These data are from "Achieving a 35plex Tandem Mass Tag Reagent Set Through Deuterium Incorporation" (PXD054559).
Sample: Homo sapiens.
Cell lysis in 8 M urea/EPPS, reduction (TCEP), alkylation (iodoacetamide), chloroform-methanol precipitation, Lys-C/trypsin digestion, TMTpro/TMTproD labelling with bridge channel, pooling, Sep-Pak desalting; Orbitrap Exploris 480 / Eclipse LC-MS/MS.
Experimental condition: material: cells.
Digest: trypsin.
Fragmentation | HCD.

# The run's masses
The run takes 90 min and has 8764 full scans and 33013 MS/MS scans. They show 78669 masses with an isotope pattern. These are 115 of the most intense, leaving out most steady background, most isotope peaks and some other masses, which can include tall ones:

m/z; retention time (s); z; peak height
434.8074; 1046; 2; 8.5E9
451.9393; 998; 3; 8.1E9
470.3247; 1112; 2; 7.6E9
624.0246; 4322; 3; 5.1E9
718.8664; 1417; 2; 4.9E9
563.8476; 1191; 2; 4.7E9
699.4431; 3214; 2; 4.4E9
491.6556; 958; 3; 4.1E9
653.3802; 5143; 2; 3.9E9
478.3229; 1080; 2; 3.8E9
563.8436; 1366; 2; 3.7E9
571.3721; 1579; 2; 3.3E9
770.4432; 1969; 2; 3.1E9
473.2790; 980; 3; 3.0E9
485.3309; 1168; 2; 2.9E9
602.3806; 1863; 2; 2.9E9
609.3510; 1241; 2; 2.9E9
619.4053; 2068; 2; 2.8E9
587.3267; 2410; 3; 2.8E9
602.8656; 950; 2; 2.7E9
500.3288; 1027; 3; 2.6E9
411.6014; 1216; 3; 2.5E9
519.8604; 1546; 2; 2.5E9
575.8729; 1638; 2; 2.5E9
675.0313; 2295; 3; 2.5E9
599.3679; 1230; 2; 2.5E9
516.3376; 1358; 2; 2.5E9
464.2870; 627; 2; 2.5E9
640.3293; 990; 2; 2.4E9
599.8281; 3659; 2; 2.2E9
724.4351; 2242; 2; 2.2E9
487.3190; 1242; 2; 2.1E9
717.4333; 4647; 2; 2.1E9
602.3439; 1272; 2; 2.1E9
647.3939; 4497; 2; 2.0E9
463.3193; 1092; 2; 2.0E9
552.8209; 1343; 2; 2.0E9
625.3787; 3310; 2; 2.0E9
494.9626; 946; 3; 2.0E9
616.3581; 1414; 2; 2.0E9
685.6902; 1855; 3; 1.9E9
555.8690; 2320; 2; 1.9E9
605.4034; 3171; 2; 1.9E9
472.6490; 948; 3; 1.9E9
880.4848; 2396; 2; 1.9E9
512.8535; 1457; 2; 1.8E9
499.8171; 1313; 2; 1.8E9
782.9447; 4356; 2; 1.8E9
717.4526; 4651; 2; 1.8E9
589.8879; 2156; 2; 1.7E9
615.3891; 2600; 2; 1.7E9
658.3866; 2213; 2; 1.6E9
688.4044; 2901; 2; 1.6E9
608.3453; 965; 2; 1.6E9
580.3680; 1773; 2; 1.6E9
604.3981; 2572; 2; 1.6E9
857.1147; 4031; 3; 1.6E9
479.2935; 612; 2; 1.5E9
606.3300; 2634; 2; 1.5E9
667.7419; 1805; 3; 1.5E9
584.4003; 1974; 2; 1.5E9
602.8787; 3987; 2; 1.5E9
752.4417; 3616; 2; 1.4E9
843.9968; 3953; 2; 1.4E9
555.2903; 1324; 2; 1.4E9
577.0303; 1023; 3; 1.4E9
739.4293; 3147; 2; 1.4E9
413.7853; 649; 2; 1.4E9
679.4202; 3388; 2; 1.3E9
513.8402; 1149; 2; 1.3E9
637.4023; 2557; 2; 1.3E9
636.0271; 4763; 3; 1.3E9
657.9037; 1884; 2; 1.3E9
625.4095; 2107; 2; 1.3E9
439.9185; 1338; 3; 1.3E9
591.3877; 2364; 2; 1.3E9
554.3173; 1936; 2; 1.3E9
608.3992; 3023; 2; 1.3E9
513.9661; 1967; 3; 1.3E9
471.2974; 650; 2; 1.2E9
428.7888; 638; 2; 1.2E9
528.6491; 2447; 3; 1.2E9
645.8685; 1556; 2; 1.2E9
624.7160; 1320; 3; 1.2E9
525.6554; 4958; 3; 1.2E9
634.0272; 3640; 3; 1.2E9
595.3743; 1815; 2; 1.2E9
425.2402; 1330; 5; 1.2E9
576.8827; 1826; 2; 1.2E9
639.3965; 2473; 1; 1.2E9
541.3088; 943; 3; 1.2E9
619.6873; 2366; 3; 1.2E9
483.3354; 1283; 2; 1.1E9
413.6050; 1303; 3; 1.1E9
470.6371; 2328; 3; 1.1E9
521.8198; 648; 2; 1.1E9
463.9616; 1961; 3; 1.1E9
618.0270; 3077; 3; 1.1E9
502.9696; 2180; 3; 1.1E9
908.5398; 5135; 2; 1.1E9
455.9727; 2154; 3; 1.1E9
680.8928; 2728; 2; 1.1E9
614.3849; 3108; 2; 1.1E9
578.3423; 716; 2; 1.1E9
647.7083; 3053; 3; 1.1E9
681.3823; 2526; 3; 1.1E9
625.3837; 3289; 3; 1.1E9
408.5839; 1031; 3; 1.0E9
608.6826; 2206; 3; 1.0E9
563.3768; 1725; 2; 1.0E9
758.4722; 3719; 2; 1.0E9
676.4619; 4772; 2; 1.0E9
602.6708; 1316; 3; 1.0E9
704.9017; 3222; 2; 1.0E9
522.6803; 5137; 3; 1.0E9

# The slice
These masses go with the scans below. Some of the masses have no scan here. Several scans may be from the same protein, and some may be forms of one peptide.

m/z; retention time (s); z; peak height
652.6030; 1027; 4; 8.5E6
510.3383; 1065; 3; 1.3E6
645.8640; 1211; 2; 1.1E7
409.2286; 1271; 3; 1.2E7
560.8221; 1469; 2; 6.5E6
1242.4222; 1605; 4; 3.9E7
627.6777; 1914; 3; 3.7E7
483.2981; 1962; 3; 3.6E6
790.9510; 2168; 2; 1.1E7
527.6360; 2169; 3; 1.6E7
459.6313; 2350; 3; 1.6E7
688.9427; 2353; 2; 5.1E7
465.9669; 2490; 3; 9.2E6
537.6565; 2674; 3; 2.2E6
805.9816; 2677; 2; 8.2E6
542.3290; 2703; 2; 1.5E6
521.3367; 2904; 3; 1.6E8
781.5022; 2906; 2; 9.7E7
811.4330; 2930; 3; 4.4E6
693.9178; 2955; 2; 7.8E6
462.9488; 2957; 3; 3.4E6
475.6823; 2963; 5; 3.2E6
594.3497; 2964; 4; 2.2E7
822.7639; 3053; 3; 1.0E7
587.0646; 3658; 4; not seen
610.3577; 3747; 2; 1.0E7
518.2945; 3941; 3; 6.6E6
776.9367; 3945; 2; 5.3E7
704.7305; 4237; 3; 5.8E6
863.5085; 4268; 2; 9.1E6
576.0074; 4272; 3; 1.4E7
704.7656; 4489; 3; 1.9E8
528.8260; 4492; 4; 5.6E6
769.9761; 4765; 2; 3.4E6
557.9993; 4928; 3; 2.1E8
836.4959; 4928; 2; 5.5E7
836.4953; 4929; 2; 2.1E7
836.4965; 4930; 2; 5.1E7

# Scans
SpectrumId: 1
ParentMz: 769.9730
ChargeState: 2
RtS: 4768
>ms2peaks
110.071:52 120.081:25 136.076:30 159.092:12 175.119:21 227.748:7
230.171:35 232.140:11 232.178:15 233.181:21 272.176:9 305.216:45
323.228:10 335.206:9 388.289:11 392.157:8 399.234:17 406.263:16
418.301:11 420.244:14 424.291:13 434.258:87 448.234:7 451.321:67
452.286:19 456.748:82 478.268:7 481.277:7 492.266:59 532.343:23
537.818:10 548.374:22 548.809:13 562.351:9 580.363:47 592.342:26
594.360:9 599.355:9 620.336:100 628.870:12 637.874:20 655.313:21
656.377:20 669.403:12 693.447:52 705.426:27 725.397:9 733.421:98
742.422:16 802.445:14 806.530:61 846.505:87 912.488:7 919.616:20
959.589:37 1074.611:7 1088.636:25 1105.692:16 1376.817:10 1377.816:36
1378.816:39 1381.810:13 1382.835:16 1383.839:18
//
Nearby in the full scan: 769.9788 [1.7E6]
Peptide call: (tmtpro)-EWILLEK(tmtpro) [almost certain, 99%]
Source protein: Exportin-4 (XPO4, Q9C0E2)
Matched peaks: 451.321: y1, 580.363: y2, 693.447: y3, 806.530: y4, 919.616: y5, 1105.692: y6, 434.258: b1, 620.336: b2, 733.421: b3, 846.505: b4, 959.589: b5, 1088.636: b6, 562.351: y2-H2O, 406.263: a1, 592.342: a2, 705.426: a3, 159.092: imm(W), 305.216: cleaved tag

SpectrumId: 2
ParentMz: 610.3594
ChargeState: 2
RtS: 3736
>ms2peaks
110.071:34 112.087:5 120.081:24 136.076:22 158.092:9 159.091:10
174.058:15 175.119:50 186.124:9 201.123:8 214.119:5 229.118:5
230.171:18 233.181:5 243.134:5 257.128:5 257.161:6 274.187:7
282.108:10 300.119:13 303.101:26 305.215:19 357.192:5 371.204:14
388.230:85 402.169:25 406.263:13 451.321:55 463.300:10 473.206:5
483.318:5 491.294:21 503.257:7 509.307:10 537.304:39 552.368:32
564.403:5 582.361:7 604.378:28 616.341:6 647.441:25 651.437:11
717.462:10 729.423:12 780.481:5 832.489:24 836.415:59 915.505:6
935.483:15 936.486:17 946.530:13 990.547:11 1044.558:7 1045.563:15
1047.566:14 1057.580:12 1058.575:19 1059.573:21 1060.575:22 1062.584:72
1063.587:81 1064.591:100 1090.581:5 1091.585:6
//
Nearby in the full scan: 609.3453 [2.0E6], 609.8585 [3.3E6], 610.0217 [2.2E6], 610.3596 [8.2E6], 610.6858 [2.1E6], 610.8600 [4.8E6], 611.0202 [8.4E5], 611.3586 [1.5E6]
Peptide call: (tmtpro)-WLLDNVR [almost certain, 99%]
Source protein: Glycerol kinase 3 (GK3, Q14409) (or a close relative)
Matched peaks: 175.119: y1, 274.187: y2, 388.230: y3, 503.257: y4, 616.341: y5, 729.423: y6, 491.294: b1, 604.378: b2, 717.462: b3, 832.489: b4, 946.530: b5, 158.092: y1-NH3, 257.161: y2-NH3, 371.204: y3-NH3, 463.300: a1, 112.087: imm(R-NH3), 159.091: imm(W), 305.215: cleaved tag

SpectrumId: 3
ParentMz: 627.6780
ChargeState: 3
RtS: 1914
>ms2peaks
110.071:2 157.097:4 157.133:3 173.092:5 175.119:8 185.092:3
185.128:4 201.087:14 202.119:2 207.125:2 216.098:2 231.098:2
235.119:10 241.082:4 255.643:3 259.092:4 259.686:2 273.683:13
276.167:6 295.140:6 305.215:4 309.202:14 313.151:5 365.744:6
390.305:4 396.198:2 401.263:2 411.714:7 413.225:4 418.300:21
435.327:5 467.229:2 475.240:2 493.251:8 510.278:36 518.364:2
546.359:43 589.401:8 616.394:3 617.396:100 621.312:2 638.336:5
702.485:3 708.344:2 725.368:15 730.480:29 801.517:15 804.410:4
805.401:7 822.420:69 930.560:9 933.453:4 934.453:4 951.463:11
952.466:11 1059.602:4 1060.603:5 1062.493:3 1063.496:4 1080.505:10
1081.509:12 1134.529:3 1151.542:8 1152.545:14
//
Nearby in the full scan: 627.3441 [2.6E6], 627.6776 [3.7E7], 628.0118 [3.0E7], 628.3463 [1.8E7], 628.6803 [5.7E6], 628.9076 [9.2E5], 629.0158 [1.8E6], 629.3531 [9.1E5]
Peptide call: (tmtpro)-LQALAEEPSQPHTR [almost certain, 99%]
Source protein: Rho guanine nucleotide exchange factor 16 (ARHGEF16, Q5VV41)
Matched peaks: 175.119: y1, 276.167: y2, 413.225: y3, 510.278: y4, 255.643: y4²⁺, 638.336: y5, 725.368: y6, 822.420: y7, 411.714: y7²⁺, 951.463: y8, 1080.505: y9, 1151.542: y10, 418.300: b1, 546.359: b2, 617.396: b3, 730.480: b4, 801.517: b5, 930.560: b6, 1059.602: b7, 396.198: y3-NH3, 493.251: y4-NH3, 621.312: y5-NH3, 708.344: y6-NH3, 804.410: y7-H2O, 805.401: y7-NH3, 933.453: y8-H2O, 467.229: y8-H2O²⁺, 1062.493: y9-H2O, 1134.529: y10-NH3, 390.305: a1, 518.364: a2, 589.401: a3, 702.485: a4, 157.097: internal PS-CO, 157.133: internal AL-CO, 173.092: internal AE-CO, 185.092: internal PS, 185.128: internal AL, 201.087: internal AE, 207.125: internal PH-CO, 216.098: internal SQ, 231.098: internal EE-CO, 235.119: internal PH, 241.082: internal EE-H2O, 259.092: internal EE, 295.140: internal PSQ-H2O, 313.151: internal PSQ, 110.071: imm(H), 305.215: cleaved tag, 952.466: y8 13C, 1060.603: b7 13C, 1081.509: y9 13C

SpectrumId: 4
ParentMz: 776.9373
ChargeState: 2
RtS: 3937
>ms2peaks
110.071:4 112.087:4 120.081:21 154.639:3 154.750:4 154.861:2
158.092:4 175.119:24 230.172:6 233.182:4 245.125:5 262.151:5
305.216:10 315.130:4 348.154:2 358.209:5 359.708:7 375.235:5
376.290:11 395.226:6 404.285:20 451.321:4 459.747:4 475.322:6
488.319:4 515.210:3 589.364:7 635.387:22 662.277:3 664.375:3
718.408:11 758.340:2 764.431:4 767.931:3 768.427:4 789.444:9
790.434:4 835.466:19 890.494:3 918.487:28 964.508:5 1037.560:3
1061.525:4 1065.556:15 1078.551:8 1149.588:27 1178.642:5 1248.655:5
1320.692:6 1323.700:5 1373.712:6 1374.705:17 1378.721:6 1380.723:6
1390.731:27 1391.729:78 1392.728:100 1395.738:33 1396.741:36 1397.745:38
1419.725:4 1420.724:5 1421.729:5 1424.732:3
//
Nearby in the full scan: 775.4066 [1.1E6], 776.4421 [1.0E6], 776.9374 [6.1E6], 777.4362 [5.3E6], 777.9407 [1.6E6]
Peptide call: (tmtpro)-VANEAEFILSR [almost certain, 99%]
Source protein: Lipopolysaccharide-responsive and beige-like anchor protein (LRBA, P50851)
Matched peaks: 175.119: y1, 262.151: y2, 375.235: y3, 488.319: y4, 635.387: y5, 764.431: y6, 835.466: y7, 964.508: y8, 1078.551: y9, 1149.588: y10, 404.285: b1, 475.322: b2, 589.364: b3, 718.408: b4, 789.444: b5, 918.487: b6, 1065.556: b7, 1178.642: b8, 158.092: y1-NH3, 245.125: y2-NH3, 358.209: y3-NH3, 1061.525: y9-NH3, 376.290: a1, 890.494: a6, 1037.560: a7, 767.931: p-H2O²⁺, 768.427: p-NH3²⁺, 315.130: internal ANE, 348.154: internal AEF, 112.087: imm(R-NH3), 120.081: imm(F), 305.216: cleaved tag

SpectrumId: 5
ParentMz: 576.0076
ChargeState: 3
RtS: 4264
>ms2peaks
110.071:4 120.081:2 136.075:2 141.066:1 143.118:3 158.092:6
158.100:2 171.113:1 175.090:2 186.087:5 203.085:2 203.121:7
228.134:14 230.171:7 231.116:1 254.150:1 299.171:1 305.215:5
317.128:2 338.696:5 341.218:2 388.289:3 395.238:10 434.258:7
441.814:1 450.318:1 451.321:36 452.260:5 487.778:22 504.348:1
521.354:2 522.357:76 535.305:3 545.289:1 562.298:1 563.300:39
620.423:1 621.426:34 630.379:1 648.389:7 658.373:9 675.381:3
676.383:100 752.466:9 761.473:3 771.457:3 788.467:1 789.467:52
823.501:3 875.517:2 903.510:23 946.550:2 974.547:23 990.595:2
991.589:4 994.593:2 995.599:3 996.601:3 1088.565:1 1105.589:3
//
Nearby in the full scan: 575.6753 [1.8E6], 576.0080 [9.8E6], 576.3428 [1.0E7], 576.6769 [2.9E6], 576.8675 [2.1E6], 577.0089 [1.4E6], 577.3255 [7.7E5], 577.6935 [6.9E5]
Peptide call: (tmtpro)-EELLNAMVAK(tmtpro) [almost certain, 99%]
Source protein: Coronin-7 (CORO7, P57737)
Matched peaks: 451.321: y1, 522.357: y2, 621.426: y3, 752.466: y4, 823.501: y5, 434.258: b1, 563.300: b2, 676.383: b3, 789.467: b4, 903.510: b5, 974.547: b6, 1105.589: b7, 504.348: y2-H2O, 545.289: b2-H2O, 658.373: b3-H2O, 771.457: b4-H2O, 1088.565: b7-NH3, 535.305: a2, 648.389: a3, 761.473: a4, 875.517: a5, 946.550: a6, 143.118: internal VA-CO, 158.092: internal NA-CO, 171.113: internal VA, 175.090: internal AM-CO, 186.087: internal NA, 203.085: internal AM, 203.121: internal MV-CO, 228.134: internal LN, 231.116: internal MV, 299.171: internal LNA, 317.128: internal NAM, 341.218: internal LLN, 305.215: cleaved tag

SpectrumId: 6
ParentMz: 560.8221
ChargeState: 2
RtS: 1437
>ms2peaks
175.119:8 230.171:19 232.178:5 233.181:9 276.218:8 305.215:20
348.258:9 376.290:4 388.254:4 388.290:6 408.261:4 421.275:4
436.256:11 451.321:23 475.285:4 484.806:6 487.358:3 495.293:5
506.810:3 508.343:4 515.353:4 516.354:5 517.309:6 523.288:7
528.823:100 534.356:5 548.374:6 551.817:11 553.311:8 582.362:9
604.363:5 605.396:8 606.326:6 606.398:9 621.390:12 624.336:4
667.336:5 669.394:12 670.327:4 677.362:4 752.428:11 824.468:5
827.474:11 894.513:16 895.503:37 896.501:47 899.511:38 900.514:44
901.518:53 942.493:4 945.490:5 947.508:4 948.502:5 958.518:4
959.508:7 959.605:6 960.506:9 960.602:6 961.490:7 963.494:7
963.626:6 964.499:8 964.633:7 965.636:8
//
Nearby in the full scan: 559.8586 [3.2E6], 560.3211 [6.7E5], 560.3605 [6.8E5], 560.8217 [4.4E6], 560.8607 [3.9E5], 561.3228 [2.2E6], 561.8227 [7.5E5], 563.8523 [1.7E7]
Peptide call: none found

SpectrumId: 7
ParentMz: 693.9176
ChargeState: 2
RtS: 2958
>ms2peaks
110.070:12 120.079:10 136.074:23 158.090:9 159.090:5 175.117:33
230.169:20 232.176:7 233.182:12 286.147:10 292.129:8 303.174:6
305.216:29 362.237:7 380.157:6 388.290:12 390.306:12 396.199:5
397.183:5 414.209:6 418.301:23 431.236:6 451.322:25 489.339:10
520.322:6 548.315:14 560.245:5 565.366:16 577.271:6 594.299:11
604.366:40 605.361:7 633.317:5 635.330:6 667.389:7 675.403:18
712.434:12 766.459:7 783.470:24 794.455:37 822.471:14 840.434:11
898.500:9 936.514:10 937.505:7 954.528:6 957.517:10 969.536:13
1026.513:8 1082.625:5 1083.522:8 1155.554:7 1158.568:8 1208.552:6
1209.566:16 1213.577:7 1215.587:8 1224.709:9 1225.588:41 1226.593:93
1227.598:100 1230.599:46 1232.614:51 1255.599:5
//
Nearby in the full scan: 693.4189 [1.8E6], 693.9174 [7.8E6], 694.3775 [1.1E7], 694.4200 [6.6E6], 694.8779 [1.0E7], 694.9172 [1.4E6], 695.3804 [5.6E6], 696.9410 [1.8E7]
Peptide call: (tmtpro)-LADAFNK(tmtpro) [almost certain, 99%]
Source protein: Exportin-4 (XPO4, Q9C0E2)
Matched peaks: 451.322: y1, 565.366: y2, 712.434: y3, 783.470: y4, 898.500: y5, 969.536: y6, 418.301: b1, 489.339: b2, 604.366: b3, 675.403: b4, 822.471: b5, 936.514: b6, 390.306: a1, 120.079: imm(F), 305.216: cleaved tag
Looks chimeric with: (tmtpro)-GWFVYQQR/2 at m/z 694.38, with 431.236: y3, 548.315: b2, 594.299: y4, 794.455: b4, 957.517: b5

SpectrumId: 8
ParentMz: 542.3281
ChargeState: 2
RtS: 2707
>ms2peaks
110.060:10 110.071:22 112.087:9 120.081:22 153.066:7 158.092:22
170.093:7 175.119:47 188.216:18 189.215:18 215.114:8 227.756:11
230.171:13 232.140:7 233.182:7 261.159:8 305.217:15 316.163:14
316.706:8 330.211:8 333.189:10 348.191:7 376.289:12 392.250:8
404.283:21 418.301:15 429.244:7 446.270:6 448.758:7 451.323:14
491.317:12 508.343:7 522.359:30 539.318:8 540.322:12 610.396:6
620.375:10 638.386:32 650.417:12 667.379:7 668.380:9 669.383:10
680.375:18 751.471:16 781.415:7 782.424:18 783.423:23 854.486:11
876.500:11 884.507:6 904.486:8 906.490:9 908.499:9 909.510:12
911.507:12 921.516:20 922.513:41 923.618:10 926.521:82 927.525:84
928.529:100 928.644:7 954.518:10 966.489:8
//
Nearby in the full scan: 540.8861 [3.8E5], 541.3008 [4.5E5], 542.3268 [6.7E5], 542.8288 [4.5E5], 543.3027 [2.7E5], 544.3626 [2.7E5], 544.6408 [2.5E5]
Peptide call: (tmtpro)-VSFLTGR [almost certain, 99%]
Source protein: Iduronate 2-sulfatase (IDS, P22304) (or a close relative)
Matched peaks: 175.119: y1, 232.140: y2, 333.189: y3, 446.270: y4, 680.375: y6, 404.283: b1, 491.317: b2, 638.386: b3, 751.471: b4, 158.092: y1-NH3, 215.114: y2-NH3, 316.163: y3-NH3, 429.244: y4-NH3, 620.375: b3-H2O, 376.289: a1, 610.396: a3, 348.191: internal SFL, 112.087: imm(R-NH3), 120.081: imm(F), 305.217: cleaved tag

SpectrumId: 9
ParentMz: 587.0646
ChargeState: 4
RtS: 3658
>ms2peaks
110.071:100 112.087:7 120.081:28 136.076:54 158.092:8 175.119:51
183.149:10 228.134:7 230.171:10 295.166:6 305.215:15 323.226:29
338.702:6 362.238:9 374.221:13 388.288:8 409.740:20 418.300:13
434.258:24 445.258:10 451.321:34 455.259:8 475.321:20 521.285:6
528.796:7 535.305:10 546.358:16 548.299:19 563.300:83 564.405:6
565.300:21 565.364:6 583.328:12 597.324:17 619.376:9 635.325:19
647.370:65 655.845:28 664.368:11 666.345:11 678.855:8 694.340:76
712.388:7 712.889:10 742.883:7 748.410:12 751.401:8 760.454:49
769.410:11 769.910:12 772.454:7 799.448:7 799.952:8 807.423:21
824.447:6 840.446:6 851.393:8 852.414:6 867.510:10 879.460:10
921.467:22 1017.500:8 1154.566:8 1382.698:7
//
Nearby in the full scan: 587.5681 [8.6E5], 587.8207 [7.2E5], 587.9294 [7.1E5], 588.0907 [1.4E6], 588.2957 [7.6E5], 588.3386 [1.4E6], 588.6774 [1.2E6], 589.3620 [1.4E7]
Peptide call: (tmtpro)-GLAPEHFHYQILNQAFR [highly likely, 90%]
Source protein: Haloacid dehalogenase-like hydrolase domain-containing protein 2 (HDHD2, Q9H0R4)
Matched peaks: 175.119: y1, 521.285: y4, 635.325: y5, 748.410: y6, 362.238: b1, 475.321: b2, 546.358: b3, 772.454: b5, 455.259: b6²⁺, 528.796: b7²⁺, 597.324: b8²⁺, 678.855: b9²⁺, 742.883: b10²⁺, 158.092: y1-NH3, 110.071: imm(H), 112.087: imm(R-NH3), 120.081: imm(F), 136.076: imm(Y), 305.215: cleaved tag

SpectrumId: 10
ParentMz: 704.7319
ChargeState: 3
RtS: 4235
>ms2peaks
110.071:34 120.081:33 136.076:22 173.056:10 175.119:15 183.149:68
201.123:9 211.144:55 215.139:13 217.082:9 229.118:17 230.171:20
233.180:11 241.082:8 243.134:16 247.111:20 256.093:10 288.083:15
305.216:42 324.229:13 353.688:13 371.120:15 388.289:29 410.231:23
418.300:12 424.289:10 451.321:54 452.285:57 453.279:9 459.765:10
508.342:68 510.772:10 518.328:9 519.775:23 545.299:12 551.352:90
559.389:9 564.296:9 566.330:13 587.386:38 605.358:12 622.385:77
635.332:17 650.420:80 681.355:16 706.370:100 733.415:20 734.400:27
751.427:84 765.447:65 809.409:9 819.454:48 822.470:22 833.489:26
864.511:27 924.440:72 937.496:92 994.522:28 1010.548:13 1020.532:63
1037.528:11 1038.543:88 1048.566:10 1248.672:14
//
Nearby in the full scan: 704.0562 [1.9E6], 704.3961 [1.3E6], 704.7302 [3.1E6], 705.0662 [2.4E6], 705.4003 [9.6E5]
Peptide call: (tmtpro)-FVVDGDTPLIENGK(tmtpro) [almost certain, 99%]
Source protein: Unconventional myosin-Id (MYO1D, O94832)
Matched peaks: 451.321: y1, 508.342: y2, 622.385: y3, 751.427: y4, 864.511: y5, 452.285: b1, 551.352: b2, 650.420: b3, 765.447: b4, 822.470: b5, 937.496: b6, 1038.543: b7, 1248.672: b9, 605.358: y3-NH3, 733.415: y4-H2O, 734.400: y4-NH3, 1020.532: b7-H2O, 424.289: a1, 1010.548: a7, 173.056: internal DG, 183.149: internal PL-CO, 211.144: internal PL, 215.139: internal IE-CO, 217.082: internal DT, 243.134: internal IE, 288.083: internal DGD, 324.229: internal PLI, 120.081: imm(F), 305.216: cleaved tag

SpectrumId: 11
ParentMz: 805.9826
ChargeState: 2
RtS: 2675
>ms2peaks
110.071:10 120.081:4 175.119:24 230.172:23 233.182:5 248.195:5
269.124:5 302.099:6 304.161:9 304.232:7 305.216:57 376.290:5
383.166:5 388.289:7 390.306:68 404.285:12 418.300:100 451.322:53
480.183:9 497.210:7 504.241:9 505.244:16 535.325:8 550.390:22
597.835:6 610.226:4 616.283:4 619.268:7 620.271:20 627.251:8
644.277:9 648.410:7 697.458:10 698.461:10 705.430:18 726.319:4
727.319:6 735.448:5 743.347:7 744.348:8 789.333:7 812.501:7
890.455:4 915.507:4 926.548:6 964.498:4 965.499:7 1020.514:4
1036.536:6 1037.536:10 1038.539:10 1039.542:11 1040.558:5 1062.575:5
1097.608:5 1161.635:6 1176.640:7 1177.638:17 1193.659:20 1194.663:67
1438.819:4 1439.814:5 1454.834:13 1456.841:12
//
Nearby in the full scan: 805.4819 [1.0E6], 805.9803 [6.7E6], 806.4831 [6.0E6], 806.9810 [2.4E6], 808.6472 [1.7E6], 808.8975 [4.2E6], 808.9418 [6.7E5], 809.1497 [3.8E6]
Peptide call: (tmtpro)-IPGNNNFVK(tmtpro) [highly likely, 95%]
Source protein: Glycerol kinase 3 (GK3, Q14409) (or a close relative)
Matched peaks: 451.322: y1, 550.390: y2, 697.458: y3, 1193.659: y8, 418.300: b1, 1176.640: y8-NH3, 390.306: a1, 269.124: internal PGN, 383.166: internal PGNN, 497.210: internal PGNNN, 644.277: internal PGNNNF, 120.081: imm(F), 305.216: cleaved tag

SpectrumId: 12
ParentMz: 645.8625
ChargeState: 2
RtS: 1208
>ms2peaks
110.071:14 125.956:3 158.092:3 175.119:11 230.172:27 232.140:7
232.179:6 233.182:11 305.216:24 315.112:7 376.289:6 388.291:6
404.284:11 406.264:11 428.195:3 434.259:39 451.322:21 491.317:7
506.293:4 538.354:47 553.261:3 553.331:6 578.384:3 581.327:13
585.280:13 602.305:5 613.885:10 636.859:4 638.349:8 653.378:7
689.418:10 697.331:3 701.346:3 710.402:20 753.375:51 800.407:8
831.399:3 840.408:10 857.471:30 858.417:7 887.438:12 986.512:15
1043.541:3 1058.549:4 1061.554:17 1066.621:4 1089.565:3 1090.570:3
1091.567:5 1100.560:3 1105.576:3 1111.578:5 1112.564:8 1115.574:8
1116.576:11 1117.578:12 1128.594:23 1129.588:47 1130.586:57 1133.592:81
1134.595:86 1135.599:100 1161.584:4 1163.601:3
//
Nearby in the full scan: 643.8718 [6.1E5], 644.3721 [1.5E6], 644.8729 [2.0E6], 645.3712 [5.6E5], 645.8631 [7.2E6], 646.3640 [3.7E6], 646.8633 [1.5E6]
Peptide call: (tmtpro)-VSPTPGC(cam)IR [highly likely, 90%]
Source protein: Glypican-6 (GPC6, Q9Y625)
Matched peaks: 175.119: y1, 602.305: y5, 800.407: y7, 887.438: y8, 404.284: b1, 491.317: b2, 689.418: b4, 158.092: y1-NH3, 585.280: y5-NH3, 376.289: a1, 636.859: p-H2O²⁺, 305.216: cleaved tag

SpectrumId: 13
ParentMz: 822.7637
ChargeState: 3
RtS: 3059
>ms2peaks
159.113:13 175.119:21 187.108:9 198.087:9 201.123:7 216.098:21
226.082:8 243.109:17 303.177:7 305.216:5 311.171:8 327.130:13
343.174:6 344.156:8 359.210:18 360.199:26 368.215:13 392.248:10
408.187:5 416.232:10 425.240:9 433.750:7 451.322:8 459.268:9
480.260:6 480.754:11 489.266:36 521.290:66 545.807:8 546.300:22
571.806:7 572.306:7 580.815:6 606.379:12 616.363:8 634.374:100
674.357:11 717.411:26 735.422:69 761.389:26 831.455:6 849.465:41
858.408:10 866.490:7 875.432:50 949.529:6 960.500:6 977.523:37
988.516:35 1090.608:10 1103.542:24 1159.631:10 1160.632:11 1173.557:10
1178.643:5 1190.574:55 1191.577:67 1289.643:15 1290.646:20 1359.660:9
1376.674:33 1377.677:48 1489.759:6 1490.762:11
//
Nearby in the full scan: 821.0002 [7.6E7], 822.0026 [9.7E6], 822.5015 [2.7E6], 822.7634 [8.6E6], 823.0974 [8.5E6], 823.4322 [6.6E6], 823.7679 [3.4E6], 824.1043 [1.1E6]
Peptide call: (tmtpro)-SEITNQLSVSDINSQSVGGAR [almost certain, 99%]
Source protein: Zinc finger FYVE domain-containing protein 16 (ZFYVE16, Q7Z3T8)
Matched peaks: 175.119: y1, 303.177: y3, 360.199: y4, 459.268: y5, 546.300: y6, 674.357: y7, 761.389: y8, 875.432: y9, 988.516: y10, 1103.542: y11, 1190.574: y12, 1289.643: y13, 1376.674: y14, 1489.759: y15, 392.248: b1, 521.290: b2, 634.374: b3, 735.422: b4, 849.465: b5, 977.523: b6, 1090.608: b7, 343.174: y4-NH3, 858.408: y9-NH3, 1173.557: y12-NH3, 1359.660: y14-NH3, 616.363: b3-H2O, 717.411: b4-H2O, 831.455: b5-H2O, 960.500: b6-NH3, 1159.631: b8-H2O, 606.379: a3, 949.529: a6, 159.113: internal SV-CO, 187.108: internal SV, 198.087: internal TN-H2O, 201.123: internal LS, 216.098: internal TN, 243.109: internal NQ, 344.156: internal TNQ, 305.216: cleaved tag, 1160.632: b8-H2O 13C, 1191.577: y12 13C, 1290.646: y13 13C, 1377.677: y14 13C, 1490.762: y15 13C

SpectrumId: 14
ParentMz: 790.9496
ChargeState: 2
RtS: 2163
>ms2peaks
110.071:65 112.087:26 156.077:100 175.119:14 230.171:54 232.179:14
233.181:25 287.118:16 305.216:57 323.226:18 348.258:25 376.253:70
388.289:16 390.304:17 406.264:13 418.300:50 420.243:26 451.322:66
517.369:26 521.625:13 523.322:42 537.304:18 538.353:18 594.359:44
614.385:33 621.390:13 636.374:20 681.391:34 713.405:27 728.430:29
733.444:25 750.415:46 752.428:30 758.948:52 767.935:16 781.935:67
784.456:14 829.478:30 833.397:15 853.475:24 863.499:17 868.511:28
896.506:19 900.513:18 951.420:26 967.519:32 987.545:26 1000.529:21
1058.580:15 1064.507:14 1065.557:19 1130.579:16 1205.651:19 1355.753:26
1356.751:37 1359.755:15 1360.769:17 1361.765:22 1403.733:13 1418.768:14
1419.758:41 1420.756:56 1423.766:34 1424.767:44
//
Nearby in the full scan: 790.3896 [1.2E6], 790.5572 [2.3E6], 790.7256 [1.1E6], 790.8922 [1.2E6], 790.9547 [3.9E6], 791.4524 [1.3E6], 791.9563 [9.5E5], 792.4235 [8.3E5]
Peptide call: (tmtpro)-AFASATNYK(tmtpro) [almost certain, 99%]
Source protein: Zinc finger protein 143 (ZNF143, P52747)
Matched peaks: 451.322: y1, 614.385: y2, 728.430: y3, 829.478: y4, 900.513: y5, 987.545: y6, 1058.580: y7, 1205.651: y8, 376.253: b1, 523.322: b2, 594.359: b3, 681.391: b4, 752.428: b5, 853.475: b6, 967.519: b7, 1130.579: b8, 348.258: a1, 305.216: cleaved tag

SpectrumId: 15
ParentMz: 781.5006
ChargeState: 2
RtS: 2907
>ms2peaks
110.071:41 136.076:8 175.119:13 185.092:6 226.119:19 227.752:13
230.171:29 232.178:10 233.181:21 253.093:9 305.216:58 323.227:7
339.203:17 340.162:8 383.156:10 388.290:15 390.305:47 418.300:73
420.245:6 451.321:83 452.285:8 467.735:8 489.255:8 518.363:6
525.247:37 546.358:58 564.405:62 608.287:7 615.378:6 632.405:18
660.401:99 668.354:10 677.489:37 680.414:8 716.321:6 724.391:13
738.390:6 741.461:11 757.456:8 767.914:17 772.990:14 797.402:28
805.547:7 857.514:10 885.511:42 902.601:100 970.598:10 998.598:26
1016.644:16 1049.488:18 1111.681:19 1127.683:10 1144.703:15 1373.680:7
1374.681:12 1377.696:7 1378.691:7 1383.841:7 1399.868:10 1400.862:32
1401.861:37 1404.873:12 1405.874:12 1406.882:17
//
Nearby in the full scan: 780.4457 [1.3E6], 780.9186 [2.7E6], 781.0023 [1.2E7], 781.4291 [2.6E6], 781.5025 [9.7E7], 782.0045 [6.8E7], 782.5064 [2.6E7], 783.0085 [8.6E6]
Peptide call: (tmtpro)-IQNPQILK(tmtpro) [almost certain, 99%]
Source protein: Lipopolysaccharide-responsive and beige-like anchor protein (LRBA, P50851)
Matched peaks: 451.321: y1, 564.405: y2, 677.489: y3, 805.547: y4, 902.601: y5, 1016.644: y6, 1144.703: y7, 418.300: b1, 546.358: b2, 660.401: b3, 757.456: b4, 885.511: b5, 998.598: b6, 1111.681: b7, 1127.683: y7-NH3, 390.305: a1, 518.363: a2, 632.405: a3, 857.514: a5, 970.598: a6, 772.990: p-NH3²⁺, 226.119: internal PQ, 339.203: internal PQI, 340.162: internal QNP, 452.285: internal PQIL, 305.216: cleaved tag

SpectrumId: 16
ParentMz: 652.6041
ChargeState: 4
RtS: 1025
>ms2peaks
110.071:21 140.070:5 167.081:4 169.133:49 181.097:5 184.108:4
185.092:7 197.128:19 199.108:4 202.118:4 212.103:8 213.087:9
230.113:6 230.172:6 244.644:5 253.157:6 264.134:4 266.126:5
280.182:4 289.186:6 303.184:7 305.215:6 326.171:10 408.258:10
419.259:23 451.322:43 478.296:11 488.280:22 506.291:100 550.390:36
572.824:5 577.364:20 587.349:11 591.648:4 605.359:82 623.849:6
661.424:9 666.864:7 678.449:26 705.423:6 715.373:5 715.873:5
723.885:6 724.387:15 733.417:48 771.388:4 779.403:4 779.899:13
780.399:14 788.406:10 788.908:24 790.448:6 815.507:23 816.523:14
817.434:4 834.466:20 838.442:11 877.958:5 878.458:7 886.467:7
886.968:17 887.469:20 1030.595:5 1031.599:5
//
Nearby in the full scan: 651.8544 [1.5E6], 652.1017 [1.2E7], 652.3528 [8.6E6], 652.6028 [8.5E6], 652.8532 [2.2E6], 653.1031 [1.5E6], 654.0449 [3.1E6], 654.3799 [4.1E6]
Peptide call: (tmtpro)-NSVQTPVENSTNSQHQVK(tmtpro) isolated at M+2 [almost certain, 98%]
Source protein: Probable ATP-dependent RNA helicase DDX20 (DDX20, Q9UHI6)
Matched peaks: 451.322: y1, 550.390: y2, 678.449: y3, 815.507: y4, 408.258: y4²⁺, 572.824: y7²⁺, 666.864: y9²⁺, 723.885: y10²⁺, 788.406: y11²⁺, 886.467: y13²⁺, 419.259: b1, 506.291: b2, 605.359: b3, 733.417: b4, 834.466: b5, 1030.595: b7, 661.424: y3-NH3, 715.373: y10-NH3²⁺, 779.403: y11-H2O²⁺, 779.899: y11-NH3²⁺, 877.958: y13-NH3²⁺, 488.280: b2-H2O, 587.349: b3-H2O, 817.434: b5-NH3, 478.296: a2, 577.364: a3, 705.423: a4, 169.133: internal PV-CO, 181.097: internal TP-H2O, 197.128: internal PV, 199.108: internal TP, 202.118: internal QT-CO, 212.103: internal QT-H2O, 230.113: internal QT, 266.126: internal QH, 326.171: internal PVE, 110.071: imm(H), 305.215: cleaved tag, 715.873: y10-NH3²⁺ 13C, 724.387: y10²⁺ 13C, 780.399: y11-NH3²⁺ 13C, 788.908: y11²⁺ 13C, 878.458: y13-NH3²⁺ 13C, 886.968: y13²⁺ 13C, 887.469: y13²⁺ 13C2, 1031.599: b7 13C

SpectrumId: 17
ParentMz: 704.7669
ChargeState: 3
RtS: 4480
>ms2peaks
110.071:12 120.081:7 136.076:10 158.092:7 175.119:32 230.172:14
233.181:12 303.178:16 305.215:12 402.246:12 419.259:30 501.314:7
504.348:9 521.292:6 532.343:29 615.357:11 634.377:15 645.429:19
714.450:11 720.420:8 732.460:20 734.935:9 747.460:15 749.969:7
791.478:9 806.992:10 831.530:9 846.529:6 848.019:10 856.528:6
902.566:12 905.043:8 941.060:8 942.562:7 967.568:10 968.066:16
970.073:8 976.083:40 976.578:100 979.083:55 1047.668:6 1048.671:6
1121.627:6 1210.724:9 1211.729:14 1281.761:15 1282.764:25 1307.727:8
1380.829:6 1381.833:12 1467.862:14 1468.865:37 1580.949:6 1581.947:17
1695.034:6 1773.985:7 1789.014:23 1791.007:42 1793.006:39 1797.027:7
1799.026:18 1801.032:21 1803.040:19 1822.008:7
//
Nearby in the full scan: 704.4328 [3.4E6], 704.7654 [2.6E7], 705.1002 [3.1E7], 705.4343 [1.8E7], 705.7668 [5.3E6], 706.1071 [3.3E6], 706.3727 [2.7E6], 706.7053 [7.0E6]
Peptide call: (tmtpro)-NLLSVAYK(tmtpro)NVVGAR [almost certain, 99%]
Source protein: 14-3-3 protein zeta/delta (YWHAZ, P63104) (or a close relative)
Matched peaks: 175.119: y1, 303.178: y3, 402.246: y4, 501.314: y5, 615.357: y6, 1047.668: y7, 1210.724: y8, 1281.761: y9, 1380.829: y10, 1467.862: y11, 1580.949: y12, 419.259: b1, 532.343: b2, 645.429: b3, 732.460: b4, 831.530: b5, 902.566: b6, 158.092: y1-NH3, 714.450: b4-H2O, 504.348: a2, 136.076: imm(Y), 305.215: cleaved tag, 1048.671: y7 13C, 1211.729: y8 13C

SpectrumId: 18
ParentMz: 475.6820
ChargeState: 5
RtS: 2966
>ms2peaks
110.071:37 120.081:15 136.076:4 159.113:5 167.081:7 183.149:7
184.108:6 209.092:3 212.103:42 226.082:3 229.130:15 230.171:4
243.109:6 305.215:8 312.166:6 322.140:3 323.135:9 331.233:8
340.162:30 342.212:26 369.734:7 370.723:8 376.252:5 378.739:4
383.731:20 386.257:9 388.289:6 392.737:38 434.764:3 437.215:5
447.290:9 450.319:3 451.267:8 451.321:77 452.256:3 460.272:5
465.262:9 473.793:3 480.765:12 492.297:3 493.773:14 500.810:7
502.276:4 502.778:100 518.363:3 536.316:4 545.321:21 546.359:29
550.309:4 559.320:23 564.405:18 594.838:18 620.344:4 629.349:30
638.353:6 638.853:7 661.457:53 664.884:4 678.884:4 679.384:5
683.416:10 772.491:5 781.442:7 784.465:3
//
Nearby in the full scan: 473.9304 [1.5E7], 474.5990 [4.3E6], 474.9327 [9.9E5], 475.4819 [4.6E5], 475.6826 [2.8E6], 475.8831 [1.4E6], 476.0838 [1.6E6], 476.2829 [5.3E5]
Peptide call: (tmtpro)-AAVHTYGIASVPNQPLK(tmtpro) [almost certain, 99%]
Source protein: Probable ATP-dependent RNA helicase DDX20 (DDX20, Q9UHI6)
Matched peaks: 451.321: y1, 564.405: y2, 661.457: y3, 331.233: y3²⁺, 500.810: y6²⁺, 376.252: b1, 447.290: b2, 546.359: b3, 683.416: b4, 342.212: b4²⁺, 784.465: b5, 392.737: b5²⁺, 502.778: b7²⁺, 559.320: b8²⁺, 594.838: b9²⁺, 638.353: b10²⁺, 772.491: y4-NH3, 492.297: y6-NH3²⁺, 383.731: b5-H2O²⁺, 465.262: b6-H2O²⁺, 493.773: b7-H2O²⁺, 629.349: b10-H2O²⁺, 678.884: b11-H2O²⁺, 518.363: a3, 184.108: internal PN-CO, 212.103: internal PN, 243.109: internal NQ, 322.140: internal TYG, 340.162: internal PNQ, 437.215: internal PNQP, 110.071: imm(H), 136.076: imm(Y), 305.215: cleaved tag, 638.853: b10²⁺ 13C, 679.384: b11-H2O²⁺ 13C

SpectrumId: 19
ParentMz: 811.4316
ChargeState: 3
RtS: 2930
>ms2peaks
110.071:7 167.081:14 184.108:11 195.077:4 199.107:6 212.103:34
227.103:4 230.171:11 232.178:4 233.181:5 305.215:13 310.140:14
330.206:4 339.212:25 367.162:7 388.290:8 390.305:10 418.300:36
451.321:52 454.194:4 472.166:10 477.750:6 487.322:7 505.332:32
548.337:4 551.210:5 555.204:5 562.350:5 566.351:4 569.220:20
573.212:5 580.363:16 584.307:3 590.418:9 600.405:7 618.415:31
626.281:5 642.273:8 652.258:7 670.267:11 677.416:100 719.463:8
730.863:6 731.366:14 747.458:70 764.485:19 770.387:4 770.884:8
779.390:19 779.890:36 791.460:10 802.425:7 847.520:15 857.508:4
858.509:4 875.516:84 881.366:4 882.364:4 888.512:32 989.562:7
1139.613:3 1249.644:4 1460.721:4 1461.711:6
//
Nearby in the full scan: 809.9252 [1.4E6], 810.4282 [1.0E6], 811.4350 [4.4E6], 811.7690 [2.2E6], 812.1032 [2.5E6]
Peptide call: (tmtpro)-ISLEQPPN(deam)GSDTPNPEK(tmtpro) [highly likely, 90%]
Source protein: Probable ATP-dependent RNA helicase DDX20 (DDX20, Q9UHI6)
Matched peaks: 451.321: y1, 580.363: y2, 677.416: y3, 339.212: y3²⁺, 791.460: y4, 888.512: y5, 989.562: y6, 1460.721: y11, 730.863: y11²⁺, 779.390: y12²⁺, 418.300: b1, 505.332: b2, 618.415: b3, 747.458: b4, 875.516: b5, 562.350: y2-H2O, 330.206: y3-H2O²⁺, 770.387: y12-H2O²⁺, 770.884: y12-NH3²⁺, 487.322: b2-H2O, 600.405: b3-H2O, 857.508: b5-H2O, 390.305: a1, 590.418: a3, 719.463: a4, 847.520: a5, 184.108: internal PN-CO, 199.107: internal TP, 212.103: internal PN, 227.103: internal PE, 310.140: internal PPN(deam), 367.162: internal PPN(deam)G, 454.194: internal PPN(deam)GS, 472.166: internal PN(deam)GSD, 569.220: internal PPN(deam)GSD, 573.212: internal PN(deam)GSDT, 305.215: cleaved tag, 858.509: b5-H2O 13C

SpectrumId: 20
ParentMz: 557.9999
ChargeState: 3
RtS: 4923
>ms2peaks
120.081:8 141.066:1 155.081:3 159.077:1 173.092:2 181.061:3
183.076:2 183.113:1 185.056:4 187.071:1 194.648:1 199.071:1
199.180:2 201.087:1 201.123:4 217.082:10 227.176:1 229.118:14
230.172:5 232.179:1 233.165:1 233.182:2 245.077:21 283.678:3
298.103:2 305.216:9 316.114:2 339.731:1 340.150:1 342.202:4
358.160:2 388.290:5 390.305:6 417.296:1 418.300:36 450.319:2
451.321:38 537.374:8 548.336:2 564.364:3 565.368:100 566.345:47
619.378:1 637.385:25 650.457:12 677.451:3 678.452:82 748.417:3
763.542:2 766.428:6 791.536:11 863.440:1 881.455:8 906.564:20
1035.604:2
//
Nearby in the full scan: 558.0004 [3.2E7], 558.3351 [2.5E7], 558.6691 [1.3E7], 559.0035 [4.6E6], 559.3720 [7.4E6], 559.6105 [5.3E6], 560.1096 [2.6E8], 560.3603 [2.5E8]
Peptide call: (tmtpro)-LFILDEADK(tmtpro) [almost certain, 99%]
Source protein: Probable ATP-dependent RNA helicase DDX20 (DDX20, Q9UHI6)
Matched peaks: 451.321: y1, 566.345: y2, 283.678: y2²⁺, 637.385: y3, 766.428: y4, 881.455: y5, 418.300: b1, 565.368: b2, 678.452: b3, 791.536: b4, 906.564: b5, 1035.604: b6, 548.336: y2-H2O, 619.378: y3-H2O, 748.417: y4-H2O, 863.440: y5-H2O, 390.305: a1, 537.374: a2, 650.457: a3, 763.542: a4, 159.077: internal AD-CO, 173.092: internal EA-CO, 183.076: internal EA-H2O, 187.071: internal AD, 199.180: internal IL-CO, 201.087: internal EA, 201.123: internal LD-CO, 217.082: internal DE-CO, 227.176: internal IL, 229.118: internal LD, 245.077: internal DE, 298.103: internal DEA-H2O, 316.114: internal DEA, 340.150: internal LDE-H2O, 342.202: internal ILD, 358.160: internal LDE, 120.081: imm(F), 305.216: cleaved tag

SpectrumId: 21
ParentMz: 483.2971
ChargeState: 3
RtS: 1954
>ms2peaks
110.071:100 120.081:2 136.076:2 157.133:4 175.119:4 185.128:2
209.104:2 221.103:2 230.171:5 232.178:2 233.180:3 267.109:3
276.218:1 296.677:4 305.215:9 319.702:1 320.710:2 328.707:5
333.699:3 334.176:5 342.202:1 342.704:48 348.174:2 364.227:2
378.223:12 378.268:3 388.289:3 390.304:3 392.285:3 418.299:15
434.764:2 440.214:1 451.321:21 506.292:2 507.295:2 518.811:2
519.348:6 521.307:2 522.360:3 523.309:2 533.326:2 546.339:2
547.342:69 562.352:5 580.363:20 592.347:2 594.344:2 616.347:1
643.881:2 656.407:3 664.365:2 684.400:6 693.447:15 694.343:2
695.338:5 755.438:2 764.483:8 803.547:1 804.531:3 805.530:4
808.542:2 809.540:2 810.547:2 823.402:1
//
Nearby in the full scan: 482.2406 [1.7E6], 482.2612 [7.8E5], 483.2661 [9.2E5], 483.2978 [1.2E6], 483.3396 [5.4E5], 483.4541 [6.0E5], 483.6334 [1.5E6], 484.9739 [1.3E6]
Peptide call: (tmtpro)-LEHALEK(tmtpro) [almost certain, 99%]
Source protein: Lipopolysaccharide-responsive and beige-like anchor protein (LRBA, P50851) (or a close relative)
Matched peaks: 451.321: y1, 580.363: y2, 693.447: y3, 764.483: y4, 418.299: b1, 547.342: b2, 684.400: b3, 342.704: b3²⁺, 755.438: b4, 378.223: b4²⁺, 434.764: b5²⁺, 562.352: y2-H2O, 333.699: b3-H2O²⁺, 390.304: a1, 519.348: a2, 656.407: a3, 157.133: internal AL-CO, 185.128: internal AL, 209.104: internal HA, 267.109: internal EH, 110.071: imm(H), 305.215: cleaved tag

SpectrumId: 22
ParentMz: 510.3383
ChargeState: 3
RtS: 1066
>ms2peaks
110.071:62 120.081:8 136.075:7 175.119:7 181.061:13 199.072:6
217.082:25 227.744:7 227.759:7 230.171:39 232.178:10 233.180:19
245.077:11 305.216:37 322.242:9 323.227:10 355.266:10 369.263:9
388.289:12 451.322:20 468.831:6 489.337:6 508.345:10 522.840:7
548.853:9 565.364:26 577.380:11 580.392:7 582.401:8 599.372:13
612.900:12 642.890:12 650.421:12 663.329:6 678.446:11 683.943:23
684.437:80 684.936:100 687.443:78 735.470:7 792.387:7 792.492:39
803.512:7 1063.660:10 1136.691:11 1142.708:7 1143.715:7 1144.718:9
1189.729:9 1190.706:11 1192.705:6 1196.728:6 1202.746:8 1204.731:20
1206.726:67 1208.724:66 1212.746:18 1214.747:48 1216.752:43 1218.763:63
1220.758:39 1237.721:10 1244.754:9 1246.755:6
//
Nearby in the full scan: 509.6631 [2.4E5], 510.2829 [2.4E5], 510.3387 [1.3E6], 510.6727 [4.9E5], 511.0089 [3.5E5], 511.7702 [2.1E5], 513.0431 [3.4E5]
Peptide call: (tmtpro)-K(tmtpro)GGLGGK(tmtpro) [highly likely, 90%]
Source protein: Ribosome biogenesis regulatory protein homolog (RRS1, Q15050)
Matched peaks: 451.322: y1, 508.345: y2, 565.364: y3, 678.446: y4, 735.470: y5, 792.492: y6, 369.263: b1²⁺, 305.216: cleaved tag

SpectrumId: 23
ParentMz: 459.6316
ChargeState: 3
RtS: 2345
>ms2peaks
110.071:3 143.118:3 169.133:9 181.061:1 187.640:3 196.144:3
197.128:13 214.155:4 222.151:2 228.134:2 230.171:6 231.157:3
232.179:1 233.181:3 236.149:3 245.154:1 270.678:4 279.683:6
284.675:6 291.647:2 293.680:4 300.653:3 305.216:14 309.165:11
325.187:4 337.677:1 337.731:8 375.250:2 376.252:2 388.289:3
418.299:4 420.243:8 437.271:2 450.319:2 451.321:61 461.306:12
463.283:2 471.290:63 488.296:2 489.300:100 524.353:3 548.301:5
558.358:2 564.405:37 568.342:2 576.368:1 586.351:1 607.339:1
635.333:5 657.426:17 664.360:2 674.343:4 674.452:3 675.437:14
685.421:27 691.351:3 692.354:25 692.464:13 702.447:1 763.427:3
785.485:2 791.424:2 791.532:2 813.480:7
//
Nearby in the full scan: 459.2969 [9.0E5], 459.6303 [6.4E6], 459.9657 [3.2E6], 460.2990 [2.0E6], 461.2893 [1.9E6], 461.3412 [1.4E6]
Peptide call: (tmtpro)-PSPVQLK(tmtpro) [highly likely, 95%]
Source protein: Probable ATP-dependent RNA helicase DDX20 (DDX20, Q9UHI6)
Matched peaks: 451.321: y1, 564.405: y2, 692.464: y3, 791.532: y4, 489.300: b2, 586.351: b3, 685.421: b4, 813.480: b5, 674.452: y3-H2O, 675.437: y3-NH3, 471.290: b2-H2O, 568.342: b3-H2O, 461.306: a2, 558.358: a3, 657.426: a4, 785.485: a5, 169.133: internal PV-CO, 197.128: internal PV, 228.134: internal VQ, 325.187: internal PVQ, 305.216: cleaved tag

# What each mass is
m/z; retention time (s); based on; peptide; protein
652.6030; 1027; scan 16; (tmtpro)-NSVQTPVENSTNSQHQVK(tmtpro) isolated at M+2; DDX20
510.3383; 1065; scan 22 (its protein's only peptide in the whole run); (tmtpro)-K(tmtpro)GGLGGK(tmtpro); RRS1 (rests on one peptide)
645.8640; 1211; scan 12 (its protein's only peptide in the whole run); (tmtpro)-VSPTPGC(cam)IR; GPC6 (rests on one peptide)
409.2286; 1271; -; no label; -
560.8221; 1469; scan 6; no label; -
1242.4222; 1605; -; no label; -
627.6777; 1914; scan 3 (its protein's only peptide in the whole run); (tmtpro)-LQALAEEPSQPHTR; ARHGEF16 (rests on one peptide)
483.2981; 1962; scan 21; (tmtpro)-LEHALEK(tmtpro); LRBA (or a close relative)
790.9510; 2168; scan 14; (tmtpro)-AFASATNYK(tmtpro); ZNF143
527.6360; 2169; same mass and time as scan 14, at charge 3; (tmtpro)-AFASATNYK(tmtpro); ZNF143
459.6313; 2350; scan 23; (tmtpro)-PSPVQLK(tmtpro); DDX20
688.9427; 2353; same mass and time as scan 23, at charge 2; (tmtpro)-PSPVQLK(tmtpro); DDX20
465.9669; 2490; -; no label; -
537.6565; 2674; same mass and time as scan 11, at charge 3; (tmtpro)-IPGNNNFVK(tmtpro); GK3 (or a close relative)
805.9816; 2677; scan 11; (tmtpro)-IPGNNNFVK(tmtpro); GK3 (or a close relative)
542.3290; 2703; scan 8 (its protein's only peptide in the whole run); (tmtpro)-VSFLTGR; IDS (or a close relative) (rests on one peptide)
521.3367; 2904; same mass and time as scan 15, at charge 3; (tmtpro)-IQNPQILK(tmtpro); LRBA
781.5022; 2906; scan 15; (tmtpro)-IQNPQILK(tmtpro); LRBA
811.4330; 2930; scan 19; (tmtpro)-ISLEQPPN(deam)GSDTPNPEK(tmtpro); DDX20
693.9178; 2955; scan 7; (tmtpro)-LADAFNK(tmtpro); XPO4
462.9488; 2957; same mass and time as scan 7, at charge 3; (tmtpro)-LADAFNK(tmtpro); XPO4
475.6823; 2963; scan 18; (tmtpro)-AAVHTYGIASVPNQPLK(tmtpro); DDX20
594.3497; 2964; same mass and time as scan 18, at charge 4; (tmtpro)-AAVHTYGIASVPNQPLK(tmtpro); DDX20
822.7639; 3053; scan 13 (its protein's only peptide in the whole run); (tmtpro)-SEITNQLSVSDINSQSVGGAR; ZFYVE16 (rests on one peptide)
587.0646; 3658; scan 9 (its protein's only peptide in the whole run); (tmtpro)-GLAPEHFHYQILNQAFR; HDHD2 (rests on one peptide)
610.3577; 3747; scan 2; (tmtpro)-WLLDNVR; GK3 (or a close relative)
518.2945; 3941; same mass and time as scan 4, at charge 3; (tmtpro)-VANEAEFILSR; LRBA
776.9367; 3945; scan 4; (tmtpro)-VANEAEFILSR; LRBA
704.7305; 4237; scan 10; (tmtpro)-FVVDGDTPLIENGK(tmtpro); MYO1D
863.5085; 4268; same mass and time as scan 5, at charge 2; (tmtpro)-EELLNAMVAK(tmtpro); CORO7
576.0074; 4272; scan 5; (tmtpro)-EELLNAMVAK(tmtpro); CORO7
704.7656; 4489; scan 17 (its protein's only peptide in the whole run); (tmtpro)-NLLSVAYK(tmtpro)NVVGAR; YWHAZ (or a close relative) (rests on one peptide)
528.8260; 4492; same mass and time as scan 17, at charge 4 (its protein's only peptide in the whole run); (tmtpro)-NLLSVAYK(tmtpro)NVVGAR; YWHAZ (or a close relative) (rests on one peptide)
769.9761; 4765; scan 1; (tmtpro)-EWILLEK(tmtpro); XPO4
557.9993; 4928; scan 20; (tmtpro)-LFILDEADK(tmtpro); DDX20
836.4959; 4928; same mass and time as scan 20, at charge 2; (tmtpro)-LFILDEADK(tmtpro); DDX20
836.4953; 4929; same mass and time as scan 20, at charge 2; (tmtpro)-LFILDEADK(tmtpro); DDX20
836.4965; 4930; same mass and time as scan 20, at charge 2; (tmtpro)-LFILDEADK(tmtpro); DDX20

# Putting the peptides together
- Scans 1 and 7: 2 peptides of Exportin-4 (XPO4, Q9C0E2). These scans cover residues 81-87 and 1109-1115 of its 1151 residues.
- Scans 2 and 11: 2 peptides of Glycerol kinase 3 (GK3, Q14409). These scans cover residues 130-138 and 156-162 of its 553 residues. Each could also come from a close relative.
- Scans 4, 15 and 21: 3 peptides of Lipopolysaccharide-responsive and beige-like anchor protein (LRBA, P50851). These scans cover residues 813-820, 1800-1806 and 1895-1905 of its 2863 residues. 1 of the peptides could also come from a close relative.
- Scans 16, 18, 19, 20 and 23: 5 peptides of Probable ATP-dependent RNA helicase DDX20 (DDX20, Q9UHI6). These scans cover residues 85-91, 207-215, 457-473, 548-565 and 694-710 of its 824 residues.